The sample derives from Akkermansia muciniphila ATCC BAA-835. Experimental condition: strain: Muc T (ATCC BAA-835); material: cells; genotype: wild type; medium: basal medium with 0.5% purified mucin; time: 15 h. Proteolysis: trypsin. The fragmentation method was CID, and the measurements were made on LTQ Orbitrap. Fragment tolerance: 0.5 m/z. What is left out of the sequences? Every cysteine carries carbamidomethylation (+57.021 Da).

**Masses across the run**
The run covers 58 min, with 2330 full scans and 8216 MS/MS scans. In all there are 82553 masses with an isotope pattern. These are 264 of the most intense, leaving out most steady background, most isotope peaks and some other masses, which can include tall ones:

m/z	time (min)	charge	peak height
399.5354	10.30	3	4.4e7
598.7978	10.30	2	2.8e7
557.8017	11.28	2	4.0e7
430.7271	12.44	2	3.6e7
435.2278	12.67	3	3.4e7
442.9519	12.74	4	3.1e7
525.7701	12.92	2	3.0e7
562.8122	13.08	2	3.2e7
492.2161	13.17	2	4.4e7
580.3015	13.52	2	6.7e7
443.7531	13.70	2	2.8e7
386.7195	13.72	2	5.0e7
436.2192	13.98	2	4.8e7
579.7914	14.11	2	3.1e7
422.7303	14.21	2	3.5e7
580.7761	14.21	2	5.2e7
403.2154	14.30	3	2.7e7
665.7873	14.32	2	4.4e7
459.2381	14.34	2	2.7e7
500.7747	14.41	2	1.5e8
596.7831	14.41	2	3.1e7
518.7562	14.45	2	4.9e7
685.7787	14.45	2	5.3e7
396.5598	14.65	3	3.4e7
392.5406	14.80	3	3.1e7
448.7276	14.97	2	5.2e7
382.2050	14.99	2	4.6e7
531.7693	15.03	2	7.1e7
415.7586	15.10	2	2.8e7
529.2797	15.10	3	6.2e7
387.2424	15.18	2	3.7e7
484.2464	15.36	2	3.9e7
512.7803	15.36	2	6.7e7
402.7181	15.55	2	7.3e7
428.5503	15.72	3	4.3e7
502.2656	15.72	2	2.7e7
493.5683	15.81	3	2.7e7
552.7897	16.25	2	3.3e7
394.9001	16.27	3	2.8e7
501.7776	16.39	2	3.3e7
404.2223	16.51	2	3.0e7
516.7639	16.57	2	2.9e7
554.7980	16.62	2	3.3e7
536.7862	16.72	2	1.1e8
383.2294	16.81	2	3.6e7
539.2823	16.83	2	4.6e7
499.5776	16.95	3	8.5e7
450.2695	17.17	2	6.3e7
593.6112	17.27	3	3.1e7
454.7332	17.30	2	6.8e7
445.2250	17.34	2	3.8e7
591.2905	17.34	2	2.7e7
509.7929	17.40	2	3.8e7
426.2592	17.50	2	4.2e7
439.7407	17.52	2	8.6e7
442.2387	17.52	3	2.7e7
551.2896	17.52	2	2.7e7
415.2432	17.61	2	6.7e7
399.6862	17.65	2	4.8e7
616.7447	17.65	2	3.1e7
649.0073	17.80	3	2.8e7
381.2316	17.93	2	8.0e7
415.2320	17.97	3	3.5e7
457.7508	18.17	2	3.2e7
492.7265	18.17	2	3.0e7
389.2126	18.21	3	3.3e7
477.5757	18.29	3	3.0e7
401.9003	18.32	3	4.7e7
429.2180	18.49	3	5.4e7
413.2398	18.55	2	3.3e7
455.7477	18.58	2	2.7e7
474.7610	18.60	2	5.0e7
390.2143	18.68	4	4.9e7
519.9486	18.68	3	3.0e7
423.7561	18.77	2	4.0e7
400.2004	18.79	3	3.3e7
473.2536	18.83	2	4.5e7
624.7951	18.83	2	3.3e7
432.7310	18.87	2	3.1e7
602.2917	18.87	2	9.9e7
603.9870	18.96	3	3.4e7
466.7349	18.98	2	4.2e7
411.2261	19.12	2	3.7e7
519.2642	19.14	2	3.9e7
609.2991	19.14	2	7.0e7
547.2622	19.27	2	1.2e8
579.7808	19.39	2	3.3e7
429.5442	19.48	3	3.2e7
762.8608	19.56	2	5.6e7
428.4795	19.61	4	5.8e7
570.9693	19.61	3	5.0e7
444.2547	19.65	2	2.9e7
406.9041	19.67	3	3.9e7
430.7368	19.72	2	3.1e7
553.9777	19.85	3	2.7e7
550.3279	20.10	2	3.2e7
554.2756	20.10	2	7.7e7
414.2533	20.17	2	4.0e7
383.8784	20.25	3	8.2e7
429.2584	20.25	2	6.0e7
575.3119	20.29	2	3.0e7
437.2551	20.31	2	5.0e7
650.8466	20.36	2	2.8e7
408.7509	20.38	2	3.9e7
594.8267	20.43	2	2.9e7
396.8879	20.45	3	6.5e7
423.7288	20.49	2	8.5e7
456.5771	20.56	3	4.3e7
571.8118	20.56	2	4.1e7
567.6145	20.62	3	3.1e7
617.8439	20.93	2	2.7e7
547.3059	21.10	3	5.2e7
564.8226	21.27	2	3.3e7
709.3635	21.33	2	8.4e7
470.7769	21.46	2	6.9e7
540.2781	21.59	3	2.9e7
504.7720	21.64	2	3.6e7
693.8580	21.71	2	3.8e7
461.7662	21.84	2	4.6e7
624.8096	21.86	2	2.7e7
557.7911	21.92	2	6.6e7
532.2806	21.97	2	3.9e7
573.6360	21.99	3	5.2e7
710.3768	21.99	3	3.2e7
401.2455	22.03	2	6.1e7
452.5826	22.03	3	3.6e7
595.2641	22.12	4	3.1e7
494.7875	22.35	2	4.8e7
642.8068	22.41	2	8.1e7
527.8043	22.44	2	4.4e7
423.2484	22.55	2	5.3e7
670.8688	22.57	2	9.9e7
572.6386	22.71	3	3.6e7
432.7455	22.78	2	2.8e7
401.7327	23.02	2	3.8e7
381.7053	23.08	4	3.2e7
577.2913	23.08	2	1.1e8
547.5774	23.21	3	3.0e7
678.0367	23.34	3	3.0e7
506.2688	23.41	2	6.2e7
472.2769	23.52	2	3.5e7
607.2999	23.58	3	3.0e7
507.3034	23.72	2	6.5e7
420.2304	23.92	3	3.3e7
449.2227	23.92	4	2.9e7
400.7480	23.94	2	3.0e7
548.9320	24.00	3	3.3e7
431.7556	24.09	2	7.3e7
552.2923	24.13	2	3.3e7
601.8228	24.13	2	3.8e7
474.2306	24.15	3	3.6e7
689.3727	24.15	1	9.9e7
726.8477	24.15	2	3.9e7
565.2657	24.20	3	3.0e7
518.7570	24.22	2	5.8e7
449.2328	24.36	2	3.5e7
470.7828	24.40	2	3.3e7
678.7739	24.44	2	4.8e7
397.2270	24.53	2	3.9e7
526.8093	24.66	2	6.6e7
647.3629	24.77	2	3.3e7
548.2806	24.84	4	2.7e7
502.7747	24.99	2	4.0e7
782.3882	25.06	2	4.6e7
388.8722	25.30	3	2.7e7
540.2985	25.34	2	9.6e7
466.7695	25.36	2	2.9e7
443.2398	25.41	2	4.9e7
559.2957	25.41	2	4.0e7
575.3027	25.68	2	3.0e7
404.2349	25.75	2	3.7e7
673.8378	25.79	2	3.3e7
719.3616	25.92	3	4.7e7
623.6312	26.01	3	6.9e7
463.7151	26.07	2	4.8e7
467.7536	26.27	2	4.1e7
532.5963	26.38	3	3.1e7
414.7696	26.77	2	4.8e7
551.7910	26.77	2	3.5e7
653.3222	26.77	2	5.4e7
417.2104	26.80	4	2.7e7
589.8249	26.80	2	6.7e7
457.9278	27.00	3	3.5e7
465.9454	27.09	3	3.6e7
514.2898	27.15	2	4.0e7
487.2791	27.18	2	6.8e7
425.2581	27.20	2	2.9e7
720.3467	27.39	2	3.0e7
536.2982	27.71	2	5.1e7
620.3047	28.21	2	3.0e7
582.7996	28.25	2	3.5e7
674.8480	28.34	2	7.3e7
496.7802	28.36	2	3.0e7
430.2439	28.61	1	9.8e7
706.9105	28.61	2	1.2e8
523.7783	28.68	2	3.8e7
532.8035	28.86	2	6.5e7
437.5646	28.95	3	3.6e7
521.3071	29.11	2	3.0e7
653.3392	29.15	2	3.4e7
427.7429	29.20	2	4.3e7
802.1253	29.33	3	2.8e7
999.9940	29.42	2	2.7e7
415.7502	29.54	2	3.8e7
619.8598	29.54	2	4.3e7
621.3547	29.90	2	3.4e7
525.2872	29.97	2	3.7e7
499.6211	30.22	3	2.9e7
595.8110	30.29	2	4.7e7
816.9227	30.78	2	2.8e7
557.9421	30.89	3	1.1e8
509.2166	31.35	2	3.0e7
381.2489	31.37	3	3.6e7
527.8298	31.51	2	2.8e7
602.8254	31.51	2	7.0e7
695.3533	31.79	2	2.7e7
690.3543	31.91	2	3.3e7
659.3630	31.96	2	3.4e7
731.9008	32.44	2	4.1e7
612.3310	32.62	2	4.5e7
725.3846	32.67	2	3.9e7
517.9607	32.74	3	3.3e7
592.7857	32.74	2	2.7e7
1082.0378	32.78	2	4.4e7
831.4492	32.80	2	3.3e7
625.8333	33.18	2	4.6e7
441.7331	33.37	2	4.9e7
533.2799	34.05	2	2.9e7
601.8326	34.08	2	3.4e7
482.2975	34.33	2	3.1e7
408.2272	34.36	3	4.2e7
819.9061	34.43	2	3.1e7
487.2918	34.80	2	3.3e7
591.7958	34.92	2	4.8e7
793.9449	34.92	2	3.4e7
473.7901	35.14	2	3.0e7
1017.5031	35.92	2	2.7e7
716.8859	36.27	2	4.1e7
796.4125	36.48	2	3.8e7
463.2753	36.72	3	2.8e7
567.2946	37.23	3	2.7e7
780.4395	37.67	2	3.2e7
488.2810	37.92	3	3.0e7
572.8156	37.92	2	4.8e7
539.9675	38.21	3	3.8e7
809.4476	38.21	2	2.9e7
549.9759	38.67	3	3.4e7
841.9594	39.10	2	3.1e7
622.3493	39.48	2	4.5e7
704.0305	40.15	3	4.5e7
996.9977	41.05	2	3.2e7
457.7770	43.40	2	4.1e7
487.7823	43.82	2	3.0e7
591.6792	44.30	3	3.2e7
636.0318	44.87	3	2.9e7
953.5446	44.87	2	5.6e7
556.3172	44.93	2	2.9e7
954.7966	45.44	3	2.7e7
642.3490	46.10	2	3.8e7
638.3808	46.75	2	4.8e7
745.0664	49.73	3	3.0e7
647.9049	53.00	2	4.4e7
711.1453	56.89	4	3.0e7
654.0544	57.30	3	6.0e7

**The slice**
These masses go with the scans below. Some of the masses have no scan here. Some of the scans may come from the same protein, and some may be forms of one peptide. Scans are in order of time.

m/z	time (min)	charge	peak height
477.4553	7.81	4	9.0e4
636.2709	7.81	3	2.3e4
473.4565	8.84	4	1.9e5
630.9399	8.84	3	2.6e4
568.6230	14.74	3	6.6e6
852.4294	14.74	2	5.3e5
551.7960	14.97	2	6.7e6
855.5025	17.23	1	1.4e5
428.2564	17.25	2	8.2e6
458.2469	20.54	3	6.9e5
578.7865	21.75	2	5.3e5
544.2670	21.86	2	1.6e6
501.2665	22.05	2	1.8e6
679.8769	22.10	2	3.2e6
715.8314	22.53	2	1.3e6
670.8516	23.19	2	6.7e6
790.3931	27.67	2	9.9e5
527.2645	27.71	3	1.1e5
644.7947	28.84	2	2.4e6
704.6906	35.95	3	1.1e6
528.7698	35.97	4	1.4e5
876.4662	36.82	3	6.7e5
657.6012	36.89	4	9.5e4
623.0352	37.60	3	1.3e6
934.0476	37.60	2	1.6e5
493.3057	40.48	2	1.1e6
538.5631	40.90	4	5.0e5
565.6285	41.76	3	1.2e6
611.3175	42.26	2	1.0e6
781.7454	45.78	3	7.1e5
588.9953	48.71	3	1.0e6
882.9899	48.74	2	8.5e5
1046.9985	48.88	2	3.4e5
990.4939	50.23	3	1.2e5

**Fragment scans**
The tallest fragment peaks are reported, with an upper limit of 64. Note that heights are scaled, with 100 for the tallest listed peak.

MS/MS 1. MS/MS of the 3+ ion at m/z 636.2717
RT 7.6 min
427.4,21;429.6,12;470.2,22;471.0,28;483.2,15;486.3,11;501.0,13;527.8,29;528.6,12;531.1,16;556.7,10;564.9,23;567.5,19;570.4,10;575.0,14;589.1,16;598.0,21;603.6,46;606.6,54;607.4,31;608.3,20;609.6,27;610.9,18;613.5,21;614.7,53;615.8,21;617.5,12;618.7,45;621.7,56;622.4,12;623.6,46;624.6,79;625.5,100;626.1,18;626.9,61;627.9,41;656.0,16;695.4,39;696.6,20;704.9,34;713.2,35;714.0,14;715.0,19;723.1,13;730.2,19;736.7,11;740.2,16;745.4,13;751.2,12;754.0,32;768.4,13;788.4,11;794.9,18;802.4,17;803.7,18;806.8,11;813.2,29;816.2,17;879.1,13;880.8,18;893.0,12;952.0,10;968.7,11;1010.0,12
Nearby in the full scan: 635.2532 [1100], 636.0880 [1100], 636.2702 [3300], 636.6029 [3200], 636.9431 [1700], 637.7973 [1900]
ID: M[Oxidation]ETTHHGEDASPDNPPR
Confidence: 0.98
Ion assignments: y(4) at 483.2; y(6) +PD at 695.4; b(8)++ at 470.2; b(9)++ +D at 527.8; b(11)++ +AS at 606.6; b(13)++ +PD at 713.2; y(5) or b(5)-H2O at 598.0; y(6) M+1 at 696.6

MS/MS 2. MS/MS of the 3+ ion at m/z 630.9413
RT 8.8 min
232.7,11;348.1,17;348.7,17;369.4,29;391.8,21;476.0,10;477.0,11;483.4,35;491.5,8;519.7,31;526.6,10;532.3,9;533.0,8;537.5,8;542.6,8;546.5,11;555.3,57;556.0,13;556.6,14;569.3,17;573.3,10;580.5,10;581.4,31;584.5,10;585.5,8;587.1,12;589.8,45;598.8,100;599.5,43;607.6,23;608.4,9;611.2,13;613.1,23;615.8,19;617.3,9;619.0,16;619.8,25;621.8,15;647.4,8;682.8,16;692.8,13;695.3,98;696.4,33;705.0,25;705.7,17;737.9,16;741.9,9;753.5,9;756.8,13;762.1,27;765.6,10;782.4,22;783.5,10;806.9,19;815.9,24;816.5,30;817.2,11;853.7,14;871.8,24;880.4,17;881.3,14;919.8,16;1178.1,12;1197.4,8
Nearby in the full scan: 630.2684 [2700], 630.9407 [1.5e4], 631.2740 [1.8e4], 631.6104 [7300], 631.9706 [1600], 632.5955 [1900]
Compared with scan 1, this peptide measures about 15.99 Da lighter. The peaks in common include scan 1's y(4) and y(6). Shifted by that mass, divided by the ion's charge: that scan's b(9)++ to 519.7, b(11)++ to 598.8, b(13)++ to 705.0.
ID: METTHHGEDASPDNPPR
Confidence: 0.99
Ion assignments: y(3) +PPR at 369.4; y(4) +N at 483.4; y(6) +PD at 695.3; y(7) +S at 782.4; y(7)++ at 391.8; y(14)++ at 765.6; y(15)++ +T at 815.9; y(16)++ +E at 880.4; b(9)++ at 519.7; b(10)++ +A at 555.3; b(11)++ +S at 598.8; b(12)++ +P at 647.4; b(13)++ +D at 705.0; b(14)++ +N at 762.1; b(10)-H2O++ at 546.5; b(11)-H2O++ at 589.8; y(5)-NH3 or y(16)-H2O+++ at 581.4; y(6) M+1 at 696.4; y(7) M+1 at 783.5

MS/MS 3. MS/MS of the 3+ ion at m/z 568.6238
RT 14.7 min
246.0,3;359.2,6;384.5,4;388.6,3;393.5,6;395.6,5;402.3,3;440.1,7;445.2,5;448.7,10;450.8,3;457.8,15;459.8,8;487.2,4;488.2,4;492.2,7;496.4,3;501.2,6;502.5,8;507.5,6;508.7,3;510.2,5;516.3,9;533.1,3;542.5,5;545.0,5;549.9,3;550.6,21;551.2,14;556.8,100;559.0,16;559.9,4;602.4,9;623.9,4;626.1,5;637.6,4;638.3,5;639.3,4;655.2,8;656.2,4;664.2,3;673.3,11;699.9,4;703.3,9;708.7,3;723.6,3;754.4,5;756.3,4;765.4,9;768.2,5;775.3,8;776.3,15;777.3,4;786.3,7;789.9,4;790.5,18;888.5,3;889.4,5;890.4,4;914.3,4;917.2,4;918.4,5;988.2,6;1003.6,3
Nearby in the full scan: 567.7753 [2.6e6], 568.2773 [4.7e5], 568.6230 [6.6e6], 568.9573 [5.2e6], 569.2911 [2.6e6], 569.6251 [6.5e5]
ID: EKAESQLQSTNEAIR
Confidence: 0.99
Ion assignments: y(3) +AIR at 359.2; y(4) +E at 488.2; y(5) +N at 602.4; y(6) +T at 703.3; y(7) +S at 790.5; y(7)++ at 395.6; y(8) +Q at 918.4; y(8)++ at 459.8; y(9)++ +L at 516.3; y(11)++ +SQ at 623.9; b(7) at 786.3; b(8) +Q at 914.3; b(8)++ at 457.8; b(14)++ at 765.4; b(6)-H2O at 655.2; b(8)-H2O++ at 448.7; b(6) or b(12)++ at 673.3

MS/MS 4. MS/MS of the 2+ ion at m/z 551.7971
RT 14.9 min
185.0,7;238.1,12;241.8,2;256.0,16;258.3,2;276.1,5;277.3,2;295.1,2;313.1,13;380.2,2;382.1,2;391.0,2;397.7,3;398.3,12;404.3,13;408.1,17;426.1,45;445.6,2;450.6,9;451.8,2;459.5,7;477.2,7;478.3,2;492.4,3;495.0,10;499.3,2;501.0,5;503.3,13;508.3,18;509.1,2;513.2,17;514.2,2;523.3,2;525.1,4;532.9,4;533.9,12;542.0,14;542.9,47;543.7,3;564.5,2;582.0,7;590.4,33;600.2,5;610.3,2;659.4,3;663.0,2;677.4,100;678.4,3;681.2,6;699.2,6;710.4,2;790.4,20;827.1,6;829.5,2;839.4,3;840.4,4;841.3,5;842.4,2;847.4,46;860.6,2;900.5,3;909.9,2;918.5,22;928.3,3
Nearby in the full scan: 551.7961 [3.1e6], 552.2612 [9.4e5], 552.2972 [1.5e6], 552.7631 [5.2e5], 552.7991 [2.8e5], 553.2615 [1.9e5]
ID: SPAGLSSVQTR
Confidence: 0.99
Ion assignments: y(2) +TR at 276.1; y(3) +Q at 404.3; y(4) +V at 503.3; y(5) +S at 590.4; y(6) +S at 677.4; y(7) +L at 790.4; y(8) +G at 847.4; y(9) +A at 918.5; y(10)++ +P at 508.3; b(2) +SP at 185.0; b(3) +A at 256.0; b(4) +G at 313.1; b(5) +L at 426.1; b(6) +S at 513.2; b(7) +S at 600.2; b(8) +V at 699.2; b(10) +QT at 928.3; y(6)-H2O at 659.4; b(3)-H2O at 238.1; b(4)-H2O at 295.1; b(5)-H2O at 408.1; b(6)-H2O at 495.0; b(8)-H2O at 681.2; p-H2O++ at 542.9; b(6) M+1 at 514.2; y(6) M+1 at 678.4

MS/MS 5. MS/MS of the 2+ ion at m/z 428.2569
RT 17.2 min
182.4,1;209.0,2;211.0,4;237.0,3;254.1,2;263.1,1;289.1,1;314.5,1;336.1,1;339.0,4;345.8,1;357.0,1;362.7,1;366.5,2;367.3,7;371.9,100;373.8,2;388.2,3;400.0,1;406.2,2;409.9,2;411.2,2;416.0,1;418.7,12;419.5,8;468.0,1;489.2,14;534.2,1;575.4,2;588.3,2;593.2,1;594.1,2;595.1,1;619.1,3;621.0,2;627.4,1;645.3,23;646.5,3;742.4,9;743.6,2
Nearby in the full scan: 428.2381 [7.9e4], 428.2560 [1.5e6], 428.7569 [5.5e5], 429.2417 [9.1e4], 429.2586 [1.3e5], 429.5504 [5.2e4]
ID: IPGVTVNR
Confidence: 0.99
Ion assignments: y(3) +VNR at 388.2; y(4) +T at 489.2; y(6) +GV at 645.3; y(7) +P at 742.4; y(7)++ at 371.9; b(2) +IP at 211.0; b(4) +GV at 367.3; y(6) M+1 at 646.5; y(7) M+1 at 743.6

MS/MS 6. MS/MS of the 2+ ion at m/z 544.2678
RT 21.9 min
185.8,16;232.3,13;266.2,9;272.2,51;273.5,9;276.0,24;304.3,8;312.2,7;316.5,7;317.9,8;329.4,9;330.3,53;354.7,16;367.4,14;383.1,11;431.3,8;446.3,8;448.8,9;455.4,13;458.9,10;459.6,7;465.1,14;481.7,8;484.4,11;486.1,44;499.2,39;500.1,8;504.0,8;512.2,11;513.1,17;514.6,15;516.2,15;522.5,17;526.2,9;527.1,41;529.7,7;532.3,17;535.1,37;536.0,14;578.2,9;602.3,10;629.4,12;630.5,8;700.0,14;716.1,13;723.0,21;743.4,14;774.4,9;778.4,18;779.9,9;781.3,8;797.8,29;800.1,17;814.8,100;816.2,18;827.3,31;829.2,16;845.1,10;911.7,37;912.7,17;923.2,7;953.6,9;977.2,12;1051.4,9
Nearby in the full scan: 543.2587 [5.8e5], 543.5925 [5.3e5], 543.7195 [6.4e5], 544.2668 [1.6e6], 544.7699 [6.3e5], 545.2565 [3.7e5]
ID: no peptide assigned

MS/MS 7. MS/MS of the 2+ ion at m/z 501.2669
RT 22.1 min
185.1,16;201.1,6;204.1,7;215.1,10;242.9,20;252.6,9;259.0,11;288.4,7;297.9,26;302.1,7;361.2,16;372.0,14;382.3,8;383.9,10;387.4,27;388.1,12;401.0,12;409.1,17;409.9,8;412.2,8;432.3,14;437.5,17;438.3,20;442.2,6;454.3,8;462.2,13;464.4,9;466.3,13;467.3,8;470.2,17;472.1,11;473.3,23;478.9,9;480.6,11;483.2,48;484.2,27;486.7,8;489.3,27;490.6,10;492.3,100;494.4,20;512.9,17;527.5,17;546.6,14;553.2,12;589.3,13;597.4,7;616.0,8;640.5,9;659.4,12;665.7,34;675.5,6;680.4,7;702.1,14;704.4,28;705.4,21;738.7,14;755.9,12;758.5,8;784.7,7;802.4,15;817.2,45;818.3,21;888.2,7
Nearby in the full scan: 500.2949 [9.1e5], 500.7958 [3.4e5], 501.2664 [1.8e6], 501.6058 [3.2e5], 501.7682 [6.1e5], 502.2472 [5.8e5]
ID: LAIDEVDAR
Confidence: 0.98
Ion assignments: y(3) +DAR at 361.2; y(5) +EV at 589.3; y(6) +D at 704.4; y(7) +I at 817.2; b(2) +LA at 185.1; y(4)-H2O at 442.2; p-H2O++ at 492.3; y(7) M+1 at 818.3

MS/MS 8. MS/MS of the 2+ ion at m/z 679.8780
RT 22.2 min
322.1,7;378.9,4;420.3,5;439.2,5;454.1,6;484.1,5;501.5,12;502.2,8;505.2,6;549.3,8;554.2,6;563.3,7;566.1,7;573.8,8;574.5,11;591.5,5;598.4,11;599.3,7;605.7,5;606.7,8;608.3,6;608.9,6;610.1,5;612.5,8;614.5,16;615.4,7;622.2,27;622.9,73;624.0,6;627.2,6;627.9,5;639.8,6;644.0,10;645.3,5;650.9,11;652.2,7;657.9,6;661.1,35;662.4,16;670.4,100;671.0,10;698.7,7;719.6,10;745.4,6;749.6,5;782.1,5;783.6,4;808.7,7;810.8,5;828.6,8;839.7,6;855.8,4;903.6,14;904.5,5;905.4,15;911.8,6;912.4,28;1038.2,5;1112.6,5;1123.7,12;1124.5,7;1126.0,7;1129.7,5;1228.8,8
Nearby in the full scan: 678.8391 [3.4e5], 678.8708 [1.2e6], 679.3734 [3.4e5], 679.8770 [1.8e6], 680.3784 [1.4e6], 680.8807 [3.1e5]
ID: not identified

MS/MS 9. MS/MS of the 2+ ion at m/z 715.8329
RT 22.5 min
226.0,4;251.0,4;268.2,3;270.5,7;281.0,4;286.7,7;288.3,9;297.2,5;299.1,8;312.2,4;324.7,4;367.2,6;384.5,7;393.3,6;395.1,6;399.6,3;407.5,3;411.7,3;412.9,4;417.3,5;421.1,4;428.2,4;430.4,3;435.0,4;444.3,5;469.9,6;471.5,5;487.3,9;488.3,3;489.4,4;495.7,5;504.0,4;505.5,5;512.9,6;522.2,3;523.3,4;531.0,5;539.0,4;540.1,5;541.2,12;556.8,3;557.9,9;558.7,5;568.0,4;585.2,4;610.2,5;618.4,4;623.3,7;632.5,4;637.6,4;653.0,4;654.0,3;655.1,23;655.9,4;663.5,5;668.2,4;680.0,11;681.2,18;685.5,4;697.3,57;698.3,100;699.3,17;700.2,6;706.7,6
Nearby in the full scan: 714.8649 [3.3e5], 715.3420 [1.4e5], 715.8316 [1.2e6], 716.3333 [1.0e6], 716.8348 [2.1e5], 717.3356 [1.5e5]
ID: DVNGTYSYDQIR
Confidence: 0.90
Ion assignments: y(2) +IR at 288.3; b(5) at 487.3; b(5) M+1 at 488.3

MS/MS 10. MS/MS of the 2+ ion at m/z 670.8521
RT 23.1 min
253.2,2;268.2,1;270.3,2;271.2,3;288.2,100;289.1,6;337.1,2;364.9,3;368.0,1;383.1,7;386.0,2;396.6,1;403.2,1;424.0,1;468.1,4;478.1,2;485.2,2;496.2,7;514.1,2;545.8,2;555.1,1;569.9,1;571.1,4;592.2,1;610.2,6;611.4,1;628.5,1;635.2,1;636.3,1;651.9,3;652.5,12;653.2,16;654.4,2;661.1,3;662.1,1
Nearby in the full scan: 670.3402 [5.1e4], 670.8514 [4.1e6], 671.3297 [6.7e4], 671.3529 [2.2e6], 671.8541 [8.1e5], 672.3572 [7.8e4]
ID: not identified

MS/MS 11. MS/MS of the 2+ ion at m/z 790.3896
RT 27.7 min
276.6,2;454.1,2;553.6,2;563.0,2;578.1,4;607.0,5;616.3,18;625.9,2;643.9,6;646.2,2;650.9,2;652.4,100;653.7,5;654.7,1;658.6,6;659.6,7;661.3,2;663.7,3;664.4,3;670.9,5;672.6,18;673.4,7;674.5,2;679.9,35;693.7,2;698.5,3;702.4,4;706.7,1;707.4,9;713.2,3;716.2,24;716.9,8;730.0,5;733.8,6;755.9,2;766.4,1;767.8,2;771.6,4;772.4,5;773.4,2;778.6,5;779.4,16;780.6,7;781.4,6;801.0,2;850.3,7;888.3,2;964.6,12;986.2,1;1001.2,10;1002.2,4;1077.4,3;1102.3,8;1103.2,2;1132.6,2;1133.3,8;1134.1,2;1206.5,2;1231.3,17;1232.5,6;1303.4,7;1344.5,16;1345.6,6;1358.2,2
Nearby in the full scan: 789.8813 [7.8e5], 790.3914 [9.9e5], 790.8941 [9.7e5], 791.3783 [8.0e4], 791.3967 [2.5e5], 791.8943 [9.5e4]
ID: IYPELNAPENYTR
Confidence: 0.99
Ion assignments: y(6) at 779.4; y(7) +A at 850.3; y(8) +N at 964.6; y(11)++ +PEL at 652.4; y(12)++ +Y at 733.8; b(5) at 616.3; b(6)-NH3 at 713.2; a(6) at 702.4; y(6) M+1 at 780.6

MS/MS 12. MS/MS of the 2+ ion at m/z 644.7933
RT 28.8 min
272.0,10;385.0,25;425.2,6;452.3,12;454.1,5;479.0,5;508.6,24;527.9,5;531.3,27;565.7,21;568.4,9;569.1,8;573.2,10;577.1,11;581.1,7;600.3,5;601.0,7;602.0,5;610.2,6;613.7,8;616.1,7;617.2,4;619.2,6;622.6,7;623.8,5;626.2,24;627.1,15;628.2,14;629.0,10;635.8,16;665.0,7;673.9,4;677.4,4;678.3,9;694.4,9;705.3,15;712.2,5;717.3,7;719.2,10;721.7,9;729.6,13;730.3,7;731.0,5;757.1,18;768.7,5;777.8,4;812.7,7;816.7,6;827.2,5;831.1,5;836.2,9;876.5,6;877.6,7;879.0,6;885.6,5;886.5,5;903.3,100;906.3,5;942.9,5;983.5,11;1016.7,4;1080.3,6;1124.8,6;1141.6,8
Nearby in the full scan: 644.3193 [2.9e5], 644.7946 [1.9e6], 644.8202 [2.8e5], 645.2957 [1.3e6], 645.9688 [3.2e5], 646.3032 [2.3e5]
ID: GTFFMQGCNVK
Confidence: 0.90
Ion assignments: y(5) at 577.1; y(6) +Q at 705.3; y(7) +M at 836.2; y(8) +F at 983.5; y(9)++ +F at 565.7; b(6) at 712.2; a(4) at 425.2; p-H2O++ at 635.8

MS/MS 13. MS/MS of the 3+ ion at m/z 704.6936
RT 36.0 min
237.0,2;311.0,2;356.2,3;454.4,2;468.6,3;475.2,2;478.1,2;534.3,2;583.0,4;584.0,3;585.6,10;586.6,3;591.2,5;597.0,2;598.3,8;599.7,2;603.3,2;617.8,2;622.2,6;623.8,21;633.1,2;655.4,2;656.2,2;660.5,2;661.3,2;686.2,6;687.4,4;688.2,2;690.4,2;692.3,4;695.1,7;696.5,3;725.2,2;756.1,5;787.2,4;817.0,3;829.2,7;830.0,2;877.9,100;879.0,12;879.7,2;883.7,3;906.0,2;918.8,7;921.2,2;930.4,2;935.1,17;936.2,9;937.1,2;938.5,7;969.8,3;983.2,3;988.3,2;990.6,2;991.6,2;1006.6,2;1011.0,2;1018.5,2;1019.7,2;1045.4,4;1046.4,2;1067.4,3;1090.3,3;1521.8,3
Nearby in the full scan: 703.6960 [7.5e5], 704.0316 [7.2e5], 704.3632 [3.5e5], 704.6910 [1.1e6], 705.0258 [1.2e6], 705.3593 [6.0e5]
ID: HVQIIPEIDMPGHSTYFK
Confidence: 0.90
Ion assignments: y(8)++ at 468.6; y(9) +M at 1067.4; y(9)++ at 534.3; y(16)++ at 938.5; b(2) +HV at 237.0; b(4) +QI at 478.1; b(5) +I at 591.2; b(8) +PEI at 930.4; b(9) +D at 1045.4; b(17)++ at 983.2; b(9) M+1 at 1046.4

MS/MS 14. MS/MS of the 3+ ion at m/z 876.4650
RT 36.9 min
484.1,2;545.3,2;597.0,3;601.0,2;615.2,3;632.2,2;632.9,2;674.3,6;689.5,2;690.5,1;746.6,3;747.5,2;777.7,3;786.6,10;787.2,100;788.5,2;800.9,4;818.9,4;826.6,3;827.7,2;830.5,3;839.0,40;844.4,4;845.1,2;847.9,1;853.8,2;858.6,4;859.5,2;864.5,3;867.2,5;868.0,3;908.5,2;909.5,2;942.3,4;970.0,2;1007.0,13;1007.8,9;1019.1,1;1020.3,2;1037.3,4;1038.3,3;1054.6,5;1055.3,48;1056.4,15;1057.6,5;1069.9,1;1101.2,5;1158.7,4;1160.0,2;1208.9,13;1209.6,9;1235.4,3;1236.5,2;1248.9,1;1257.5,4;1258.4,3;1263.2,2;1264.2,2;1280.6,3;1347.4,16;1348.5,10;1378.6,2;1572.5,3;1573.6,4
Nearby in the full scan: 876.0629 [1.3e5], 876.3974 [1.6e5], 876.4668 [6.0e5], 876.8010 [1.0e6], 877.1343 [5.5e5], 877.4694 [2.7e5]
ID: IPTDSTPVEDPKPTEGSVILQLYK
Confidence: 0.99
Ion assignments: y(6) at 777.7; y(12)++ at 674.3; y(14)++ +PK at 787.2; y(15)++ +D at 844.4; y(18)++ +PVE at 1007.0; y(20)++ +ST at 1101.2; y(21)++ +D at 1158.7; y(22)++ +T at 1208.9; y(23)+++ +P at 839.0; b(6) at 615.2; b(10) at 1055.3; b(12) +PK at 1280.6; y(7)-H2O at 858.6; y(7)-H2O M+1 at 859.5; b(10) M+1 at 1056.4

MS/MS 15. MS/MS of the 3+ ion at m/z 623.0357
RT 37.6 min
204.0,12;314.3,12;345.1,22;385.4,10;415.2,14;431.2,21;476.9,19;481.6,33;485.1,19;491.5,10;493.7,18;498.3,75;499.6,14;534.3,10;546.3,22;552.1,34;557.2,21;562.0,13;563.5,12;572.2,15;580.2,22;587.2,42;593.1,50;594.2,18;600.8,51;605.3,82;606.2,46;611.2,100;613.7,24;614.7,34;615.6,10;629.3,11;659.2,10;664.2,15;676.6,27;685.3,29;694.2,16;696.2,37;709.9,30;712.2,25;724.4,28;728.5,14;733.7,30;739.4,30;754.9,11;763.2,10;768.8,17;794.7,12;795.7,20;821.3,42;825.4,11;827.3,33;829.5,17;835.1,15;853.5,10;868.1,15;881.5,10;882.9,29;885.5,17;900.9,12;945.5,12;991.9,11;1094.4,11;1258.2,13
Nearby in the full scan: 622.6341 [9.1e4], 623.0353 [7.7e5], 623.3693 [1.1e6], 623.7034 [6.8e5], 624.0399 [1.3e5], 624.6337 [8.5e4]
ID: LTETAIKEQEIIPLIR
Confidence: 0.99
Ion assignments: y(4) at 498.3; y(5) +I at 611.2; y(6) +I at 724.4; y(7) +E at 853.5; y(8)++ +Q at 491.5; y(12)++ at 712.2; y(14)++ +ET at 827.3; y(14)+++ at 552.1; b(6) at 629.3; b(10)++ at 572.2; b(12)++ +II at 685.3; b(13)++ +P at 733.7; b(7)-H2O at 739.4; y(11)++ or b(12)-H2O++ at 676.6

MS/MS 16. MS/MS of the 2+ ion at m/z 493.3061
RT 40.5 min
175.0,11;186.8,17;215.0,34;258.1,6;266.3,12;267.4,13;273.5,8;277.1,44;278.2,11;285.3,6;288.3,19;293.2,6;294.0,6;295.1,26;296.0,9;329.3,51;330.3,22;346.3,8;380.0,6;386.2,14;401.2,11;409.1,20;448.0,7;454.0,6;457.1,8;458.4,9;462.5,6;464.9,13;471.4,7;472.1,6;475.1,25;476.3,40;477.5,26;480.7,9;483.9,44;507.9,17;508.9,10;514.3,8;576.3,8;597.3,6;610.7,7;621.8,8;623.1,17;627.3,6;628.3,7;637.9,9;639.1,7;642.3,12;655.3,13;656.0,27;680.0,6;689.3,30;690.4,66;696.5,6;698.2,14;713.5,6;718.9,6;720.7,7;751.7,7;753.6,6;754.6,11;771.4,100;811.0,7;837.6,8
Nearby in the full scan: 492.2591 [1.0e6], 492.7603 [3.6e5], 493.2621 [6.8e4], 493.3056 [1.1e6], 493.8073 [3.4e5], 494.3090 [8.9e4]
ID: TLEQLLLR
Confidence: 0.99
Ion assignments: y(1) +R at 175.0; y(2) +L at 288.3; y(3) +L at 401.2; y(4) +L at 514.3; y(5) +Q at 642.3; y(6) +E at 771.4; y(6)++ at 386.2; b(2) +TL at 215.0; b(4) +EQ at 472.1; b(6) +LL at 698.2; b(4)-H2O at 454.0; p-H2O++ at 483.9

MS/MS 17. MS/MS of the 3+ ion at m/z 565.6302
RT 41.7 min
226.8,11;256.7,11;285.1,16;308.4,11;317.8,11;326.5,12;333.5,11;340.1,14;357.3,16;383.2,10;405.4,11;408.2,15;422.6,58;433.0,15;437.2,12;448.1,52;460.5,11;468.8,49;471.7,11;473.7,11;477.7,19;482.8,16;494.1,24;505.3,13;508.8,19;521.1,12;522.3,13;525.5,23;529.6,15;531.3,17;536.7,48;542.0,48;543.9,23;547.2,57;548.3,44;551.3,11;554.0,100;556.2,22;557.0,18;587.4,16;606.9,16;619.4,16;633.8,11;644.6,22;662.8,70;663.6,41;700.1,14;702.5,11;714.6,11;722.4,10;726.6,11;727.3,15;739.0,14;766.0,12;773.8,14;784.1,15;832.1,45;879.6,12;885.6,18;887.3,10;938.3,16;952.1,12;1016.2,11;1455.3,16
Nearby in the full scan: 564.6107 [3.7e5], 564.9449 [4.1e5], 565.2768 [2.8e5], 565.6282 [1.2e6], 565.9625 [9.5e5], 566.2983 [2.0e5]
ID: unassigned

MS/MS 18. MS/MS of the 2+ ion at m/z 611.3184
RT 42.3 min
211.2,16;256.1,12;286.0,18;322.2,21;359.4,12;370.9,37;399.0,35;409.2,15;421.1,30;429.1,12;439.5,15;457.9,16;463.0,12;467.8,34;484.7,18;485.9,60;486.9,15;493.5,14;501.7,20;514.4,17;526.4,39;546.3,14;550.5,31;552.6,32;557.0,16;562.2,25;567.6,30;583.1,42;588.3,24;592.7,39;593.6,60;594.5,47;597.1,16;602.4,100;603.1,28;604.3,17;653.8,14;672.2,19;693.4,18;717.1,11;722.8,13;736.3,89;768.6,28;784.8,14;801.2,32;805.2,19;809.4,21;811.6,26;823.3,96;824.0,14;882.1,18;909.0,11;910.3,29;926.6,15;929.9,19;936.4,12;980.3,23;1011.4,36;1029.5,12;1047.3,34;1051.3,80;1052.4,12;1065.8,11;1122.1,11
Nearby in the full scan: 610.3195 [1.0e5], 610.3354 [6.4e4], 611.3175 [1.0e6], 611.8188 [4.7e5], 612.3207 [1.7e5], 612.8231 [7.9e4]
ID: VADLSWEVFR
Confidence: 0.99
Ion assignments: y(2) +FR at 322.2; y(3) +V at 421.1; y(5) +WE at 736.3; y(6) +S at 823.3; y(7) +L at 936.4; y(8) +D at 1051.3; y(8)++ at 526.4; b(3) +VAD at 286.0; b(4) +L at 399.0; b(5) +S at 485.9; b(6) +W at 672.2; b(7) +E at 801.2; b(9) +VF at 1047.3; p-H2O++ at 602.4; b(5) M+1 at 486.9; y(8) M+1 at 1052.4

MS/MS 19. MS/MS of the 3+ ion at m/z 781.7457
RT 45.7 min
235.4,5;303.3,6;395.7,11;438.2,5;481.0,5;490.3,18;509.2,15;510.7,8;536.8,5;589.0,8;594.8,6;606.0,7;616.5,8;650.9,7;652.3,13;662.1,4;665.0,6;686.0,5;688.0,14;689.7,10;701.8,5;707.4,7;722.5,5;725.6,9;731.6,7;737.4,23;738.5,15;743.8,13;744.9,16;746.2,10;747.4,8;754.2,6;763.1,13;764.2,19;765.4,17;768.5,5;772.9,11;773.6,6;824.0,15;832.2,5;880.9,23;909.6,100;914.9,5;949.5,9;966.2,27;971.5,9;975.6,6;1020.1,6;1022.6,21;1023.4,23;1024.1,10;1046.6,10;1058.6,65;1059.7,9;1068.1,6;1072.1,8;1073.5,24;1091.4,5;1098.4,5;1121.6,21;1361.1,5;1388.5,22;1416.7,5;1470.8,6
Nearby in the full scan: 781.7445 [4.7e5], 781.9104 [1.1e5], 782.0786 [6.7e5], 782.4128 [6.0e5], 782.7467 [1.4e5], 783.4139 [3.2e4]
ID: INANIGNSALGSSIEEEVEKLR
Confidence: 0.90
Ion assignments: y(6) at 773.6; y(10)++ at 616.5; y(13)++ +LGS at 744.9; y(15)++ +SA at 824.0; y(16)++ +N at 880.9; y(17)++ +G at 909.6; y(18)++ +I at 966.2; y(19)++ +N at 1023.4; y(20)++ +A at 1058.6; y(11)-H2O++ at 650.9; y(13)-H2O at 1470.8; b(5)-NH3 at 509.2

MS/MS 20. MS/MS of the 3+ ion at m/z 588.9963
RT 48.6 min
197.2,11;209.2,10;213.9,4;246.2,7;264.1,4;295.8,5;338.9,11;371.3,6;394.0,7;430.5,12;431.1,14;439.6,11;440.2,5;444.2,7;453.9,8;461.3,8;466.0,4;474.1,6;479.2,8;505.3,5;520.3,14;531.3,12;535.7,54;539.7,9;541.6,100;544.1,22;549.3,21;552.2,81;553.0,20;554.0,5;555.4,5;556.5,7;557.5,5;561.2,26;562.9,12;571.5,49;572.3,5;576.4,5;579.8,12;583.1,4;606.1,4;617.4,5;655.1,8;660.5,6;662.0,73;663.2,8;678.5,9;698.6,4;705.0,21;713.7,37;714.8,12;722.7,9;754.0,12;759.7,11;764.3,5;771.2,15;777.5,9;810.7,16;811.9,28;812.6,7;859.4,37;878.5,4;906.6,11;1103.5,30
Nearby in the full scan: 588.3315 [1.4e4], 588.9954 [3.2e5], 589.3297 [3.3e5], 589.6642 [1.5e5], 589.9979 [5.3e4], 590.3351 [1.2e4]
ID: AAPVPLIPFPSQVDWK
Confidence: 0.90
Ion assignments: y(7) at 859.4; y(7)++ at 430.5; y(9) +PF at 1103.5; y(9)++ at 552.2; y(12)++ +PLI at 713.7; y(14)++ +PV at 811.9; b(6) at 549.3; b(9) +IPF at 906.6; b(9)++ at 453.9; y(3)-NH3 at 431.1; y(12)-H2O++ at 705.0; b(6)-H2O at 531.3; b(8)-H2O++ at 371.3

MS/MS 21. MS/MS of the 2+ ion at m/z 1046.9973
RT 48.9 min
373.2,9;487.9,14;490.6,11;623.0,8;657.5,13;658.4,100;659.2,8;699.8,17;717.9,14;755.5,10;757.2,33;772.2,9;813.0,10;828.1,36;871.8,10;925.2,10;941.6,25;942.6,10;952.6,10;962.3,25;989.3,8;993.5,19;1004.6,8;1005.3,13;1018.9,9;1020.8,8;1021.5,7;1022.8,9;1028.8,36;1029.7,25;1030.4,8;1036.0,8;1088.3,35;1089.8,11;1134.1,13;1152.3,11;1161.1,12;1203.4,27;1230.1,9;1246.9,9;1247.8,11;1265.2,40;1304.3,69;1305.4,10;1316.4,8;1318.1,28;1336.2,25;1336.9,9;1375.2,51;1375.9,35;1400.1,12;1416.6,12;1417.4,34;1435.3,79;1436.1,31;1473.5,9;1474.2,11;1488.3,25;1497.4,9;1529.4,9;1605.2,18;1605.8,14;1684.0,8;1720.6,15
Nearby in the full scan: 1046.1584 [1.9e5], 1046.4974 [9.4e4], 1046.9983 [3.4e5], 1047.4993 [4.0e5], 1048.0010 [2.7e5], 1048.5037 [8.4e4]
ID: ENCSNLATDFLAVGLDPEK
Confidence: 0.55
Not ruled out: ENCNSLATDFLAVGLDPEK (prob. 0.45)
More than one sequence is compatible with the scan.
Ion assignments, assuming the first: y(3) +PEK at 373.2; y(4) +D at 487.9; y(6) +GL at 658.4; y(7) +V at 757.2; y(8) +A at 828.1; y(10) +FL at 1088.3; y(11) +D at 1203.4; y(12) +T at 1304.3; y(13) +A at 1375.2; y(14) +L at 1488.3; y(17)++ +CSN at 925.2; b(6) at 717.9; b(9) +ATD at 1005.3; b(10) +F at 1152.3; b(11) +L at 1265.2; b(12) +A at 1336.2; b(13) +V at 1435.3; b(16) +GLD at 1720.6; b(10)-H2O at 1134.1; b(13)-H2O at 1417.4; y(6) M+1 at 659.2; y(12) M+1 at 1305.4; b(13) M+1 at 1436.1

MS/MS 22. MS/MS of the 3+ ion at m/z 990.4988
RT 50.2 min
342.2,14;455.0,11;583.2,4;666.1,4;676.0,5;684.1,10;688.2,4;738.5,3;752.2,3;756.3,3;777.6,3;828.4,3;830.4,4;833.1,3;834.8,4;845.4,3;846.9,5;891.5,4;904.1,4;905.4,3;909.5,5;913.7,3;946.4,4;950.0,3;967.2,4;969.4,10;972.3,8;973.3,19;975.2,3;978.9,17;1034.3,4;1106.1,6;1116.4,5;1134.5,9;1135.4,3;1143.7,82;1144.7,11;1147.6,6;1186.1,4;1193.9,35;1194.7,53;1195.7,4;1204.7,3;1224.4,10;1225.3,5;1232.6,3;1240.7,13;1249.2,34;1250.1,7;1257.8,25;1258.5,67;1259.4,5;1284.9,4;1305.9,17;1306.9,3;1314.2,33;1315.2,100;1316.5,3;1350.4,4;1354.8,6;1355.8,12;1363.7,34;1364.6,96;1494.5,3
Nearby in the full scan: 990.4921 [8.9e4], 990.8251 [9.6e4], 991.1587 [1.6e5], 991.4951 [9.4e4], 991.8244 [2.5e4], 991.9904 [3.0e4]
ID: NQVLQTPVYAGMAFVSEPLWNNPHEK
Confidence: 0.90
Ion assignments: y(9) at 1134.5; y(11) +SE at 1350.4; y(20)++ at 1143.7; y(21)++ +T at 1193.9; y(22)++ +Q at 1258.5; y(23)++ +L at 1314.2; y(24)++ +V at 1364.6; b(3) +NQV at 342.2; b(4) +L at 455.0; b(5) +Q at 583.2; b(6) +T at 684.1; y(22)-H2O++ at 1249.2; y(23)-H2O++ or y(23)-NH3++ at 1305.9; y(9) M+1 at 1135.4

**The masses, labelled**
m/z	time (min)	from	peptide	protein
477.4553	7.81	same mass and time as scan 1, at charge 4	M[Oxidation]ETTHHGEDASPDNPPR	Bifunctional chorismate mutase/prephenate dehydratase (B2UL67)
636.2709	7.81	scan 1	M[Oxidation]ETTHHGEDASPDNPPR	Bifunctional chorismate mutase/prephenate dehydratase (B2UL67)
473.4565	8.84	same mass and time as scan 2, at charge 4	METTHHGEDASPDNPPR	Bifunctional chorismate mutase/prephenate dehydratase (B2UL67)
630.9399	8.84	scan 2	METTHHGEDASPDNPPR	Bifunctional chorismate mutase/prephenate dehydratase (B2UL67)
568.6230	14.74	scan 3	EKAESQLQSTNEAIR	Polysaccharide deacetylase (B2UL49)
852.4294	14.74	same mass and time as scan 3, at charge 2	EKAESQLQSTNEAIR	Polysaccharide deacetylase (B2UL49)
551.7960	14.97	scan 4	SPAGLSSVQTR	beta-N-acetylhexosaminidase (B2UNM1)
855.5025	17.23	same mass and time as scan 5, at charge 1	IPGVTVNR	Polysaccharide deacetylase (B2UL49)
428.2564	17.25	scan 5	IPGVTVNR	Polysaccharide deacetylase (B2UL49)
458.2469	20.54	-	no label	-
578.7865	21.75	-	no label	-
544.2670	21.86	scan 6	no label	-
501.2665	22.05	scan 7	LAIDEVDAR	Bifunctional chorismate mutase/prephenate dehydratase (B2UL67)
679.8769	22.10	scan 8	no label	-
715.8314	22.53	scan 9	DVNGTYSYDQIR	beta-N-acetylhexosaminidase (B2UNM1)
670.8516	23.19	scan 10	no label	-
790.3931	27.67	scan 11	IYPELNAPENYTR	beta-N-acetylhexosaminidase (B2UN22)
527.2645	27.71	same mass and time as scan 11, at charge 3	IYPELNAPENYTR	beta-N-acetylhexosaminidase (B2UN22)
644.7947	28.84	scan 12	GTFFMQGCNVK	Polysaccharide deacetylase (B2UL49)
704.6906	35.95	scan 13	HVQIIPEIDMPGHSTYFK	beta-N-acetylhexosaminidase (B2UNM1)
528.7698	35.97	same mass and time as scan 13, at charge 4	HVQIIPEIDMPGHSTYFK	beta-N-acetylhexosaminidase (B2UNM1)
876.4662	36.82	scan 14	IPTDSTPVEDPKPTEGSVILQLYK	trpS
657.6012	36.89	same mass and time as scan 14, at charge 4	IPTDSTPVEDPKPTEGSVILQLYK	trpS
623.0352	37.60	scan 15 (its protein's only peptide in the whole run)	LTETAIKEQEIIPLIR	non-specific protein-tyrosine kinase (B2UPB6) (rests on one peptide)
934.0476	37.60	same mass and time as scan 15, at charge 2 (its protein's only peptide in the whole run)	LTETAIKEQEIIPLIR	non-specific protein-tyrosine kinase (B2UPB6) (rests on one peptide)
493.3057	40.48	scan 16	TLEQLLLR	beta-N-acetylhexosaminidase (B2UN22)
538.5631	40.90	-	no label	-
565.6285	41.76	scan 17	no label	-
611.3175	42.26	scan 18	VADLSWEVFR	thiC
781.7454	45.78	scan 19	INANIGNSALGSSIEEEVEKLR	thiC
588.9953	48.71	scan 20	AAPVPLIPFPSQVDWK	beta-N-acetylhexosaminidase (B2UNM1)
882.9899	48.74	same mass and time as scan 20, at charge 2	AAPVPLIPFPSQVDWK	beta-N-acetylhexosaminidase (B2UNM1)
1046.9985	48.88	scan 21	ENCSNLATDFLAVGLDPEK (uncertain)	trpS, if the peptide is right
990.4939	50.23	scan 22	NQVLQTPVYAGMAFVSEPLWNNPHEK	beta-N-acetylhexosaminidase (B2UN22)

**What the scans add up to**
- Scans 1, 2 and 7: 2 peptides of Bifunctional chorismate mutase/prephenate dehydratase (Amuc_0009, B2UL67). These scans cover residues 1-17 and 36-44 of its 385 residues.
- Scans 3, 5 and 12: 3 peptides of Polysaccharide deacetylase (Amuc_1500, B2UL49). These scans cover residues 76-83, 118-128 and 160-174 of its 320 residues.
- Scans 4, 9, 13 and 20: 4 peptides of beta-N-acetylhexosaminidase (Amuc_1924, B2UNM1). These scans cover residues 36-51, 189-200, 210-227 and 476-486 of its 664 residues.
- Scans 11, 16 and 22: 3 peptides of beta-N-acetylhexosaminidase (Amuc_1815, B2UN22). These scans cover residues 154-161, 229-241 and 435-460 of its 728 residues.
- Scans 18 and 19: 2 peptides of Phosphomethylpyrimidine synthase (thiC, B2UN46). These scans cover residues 240-261 and 311-320 of its 607 residues.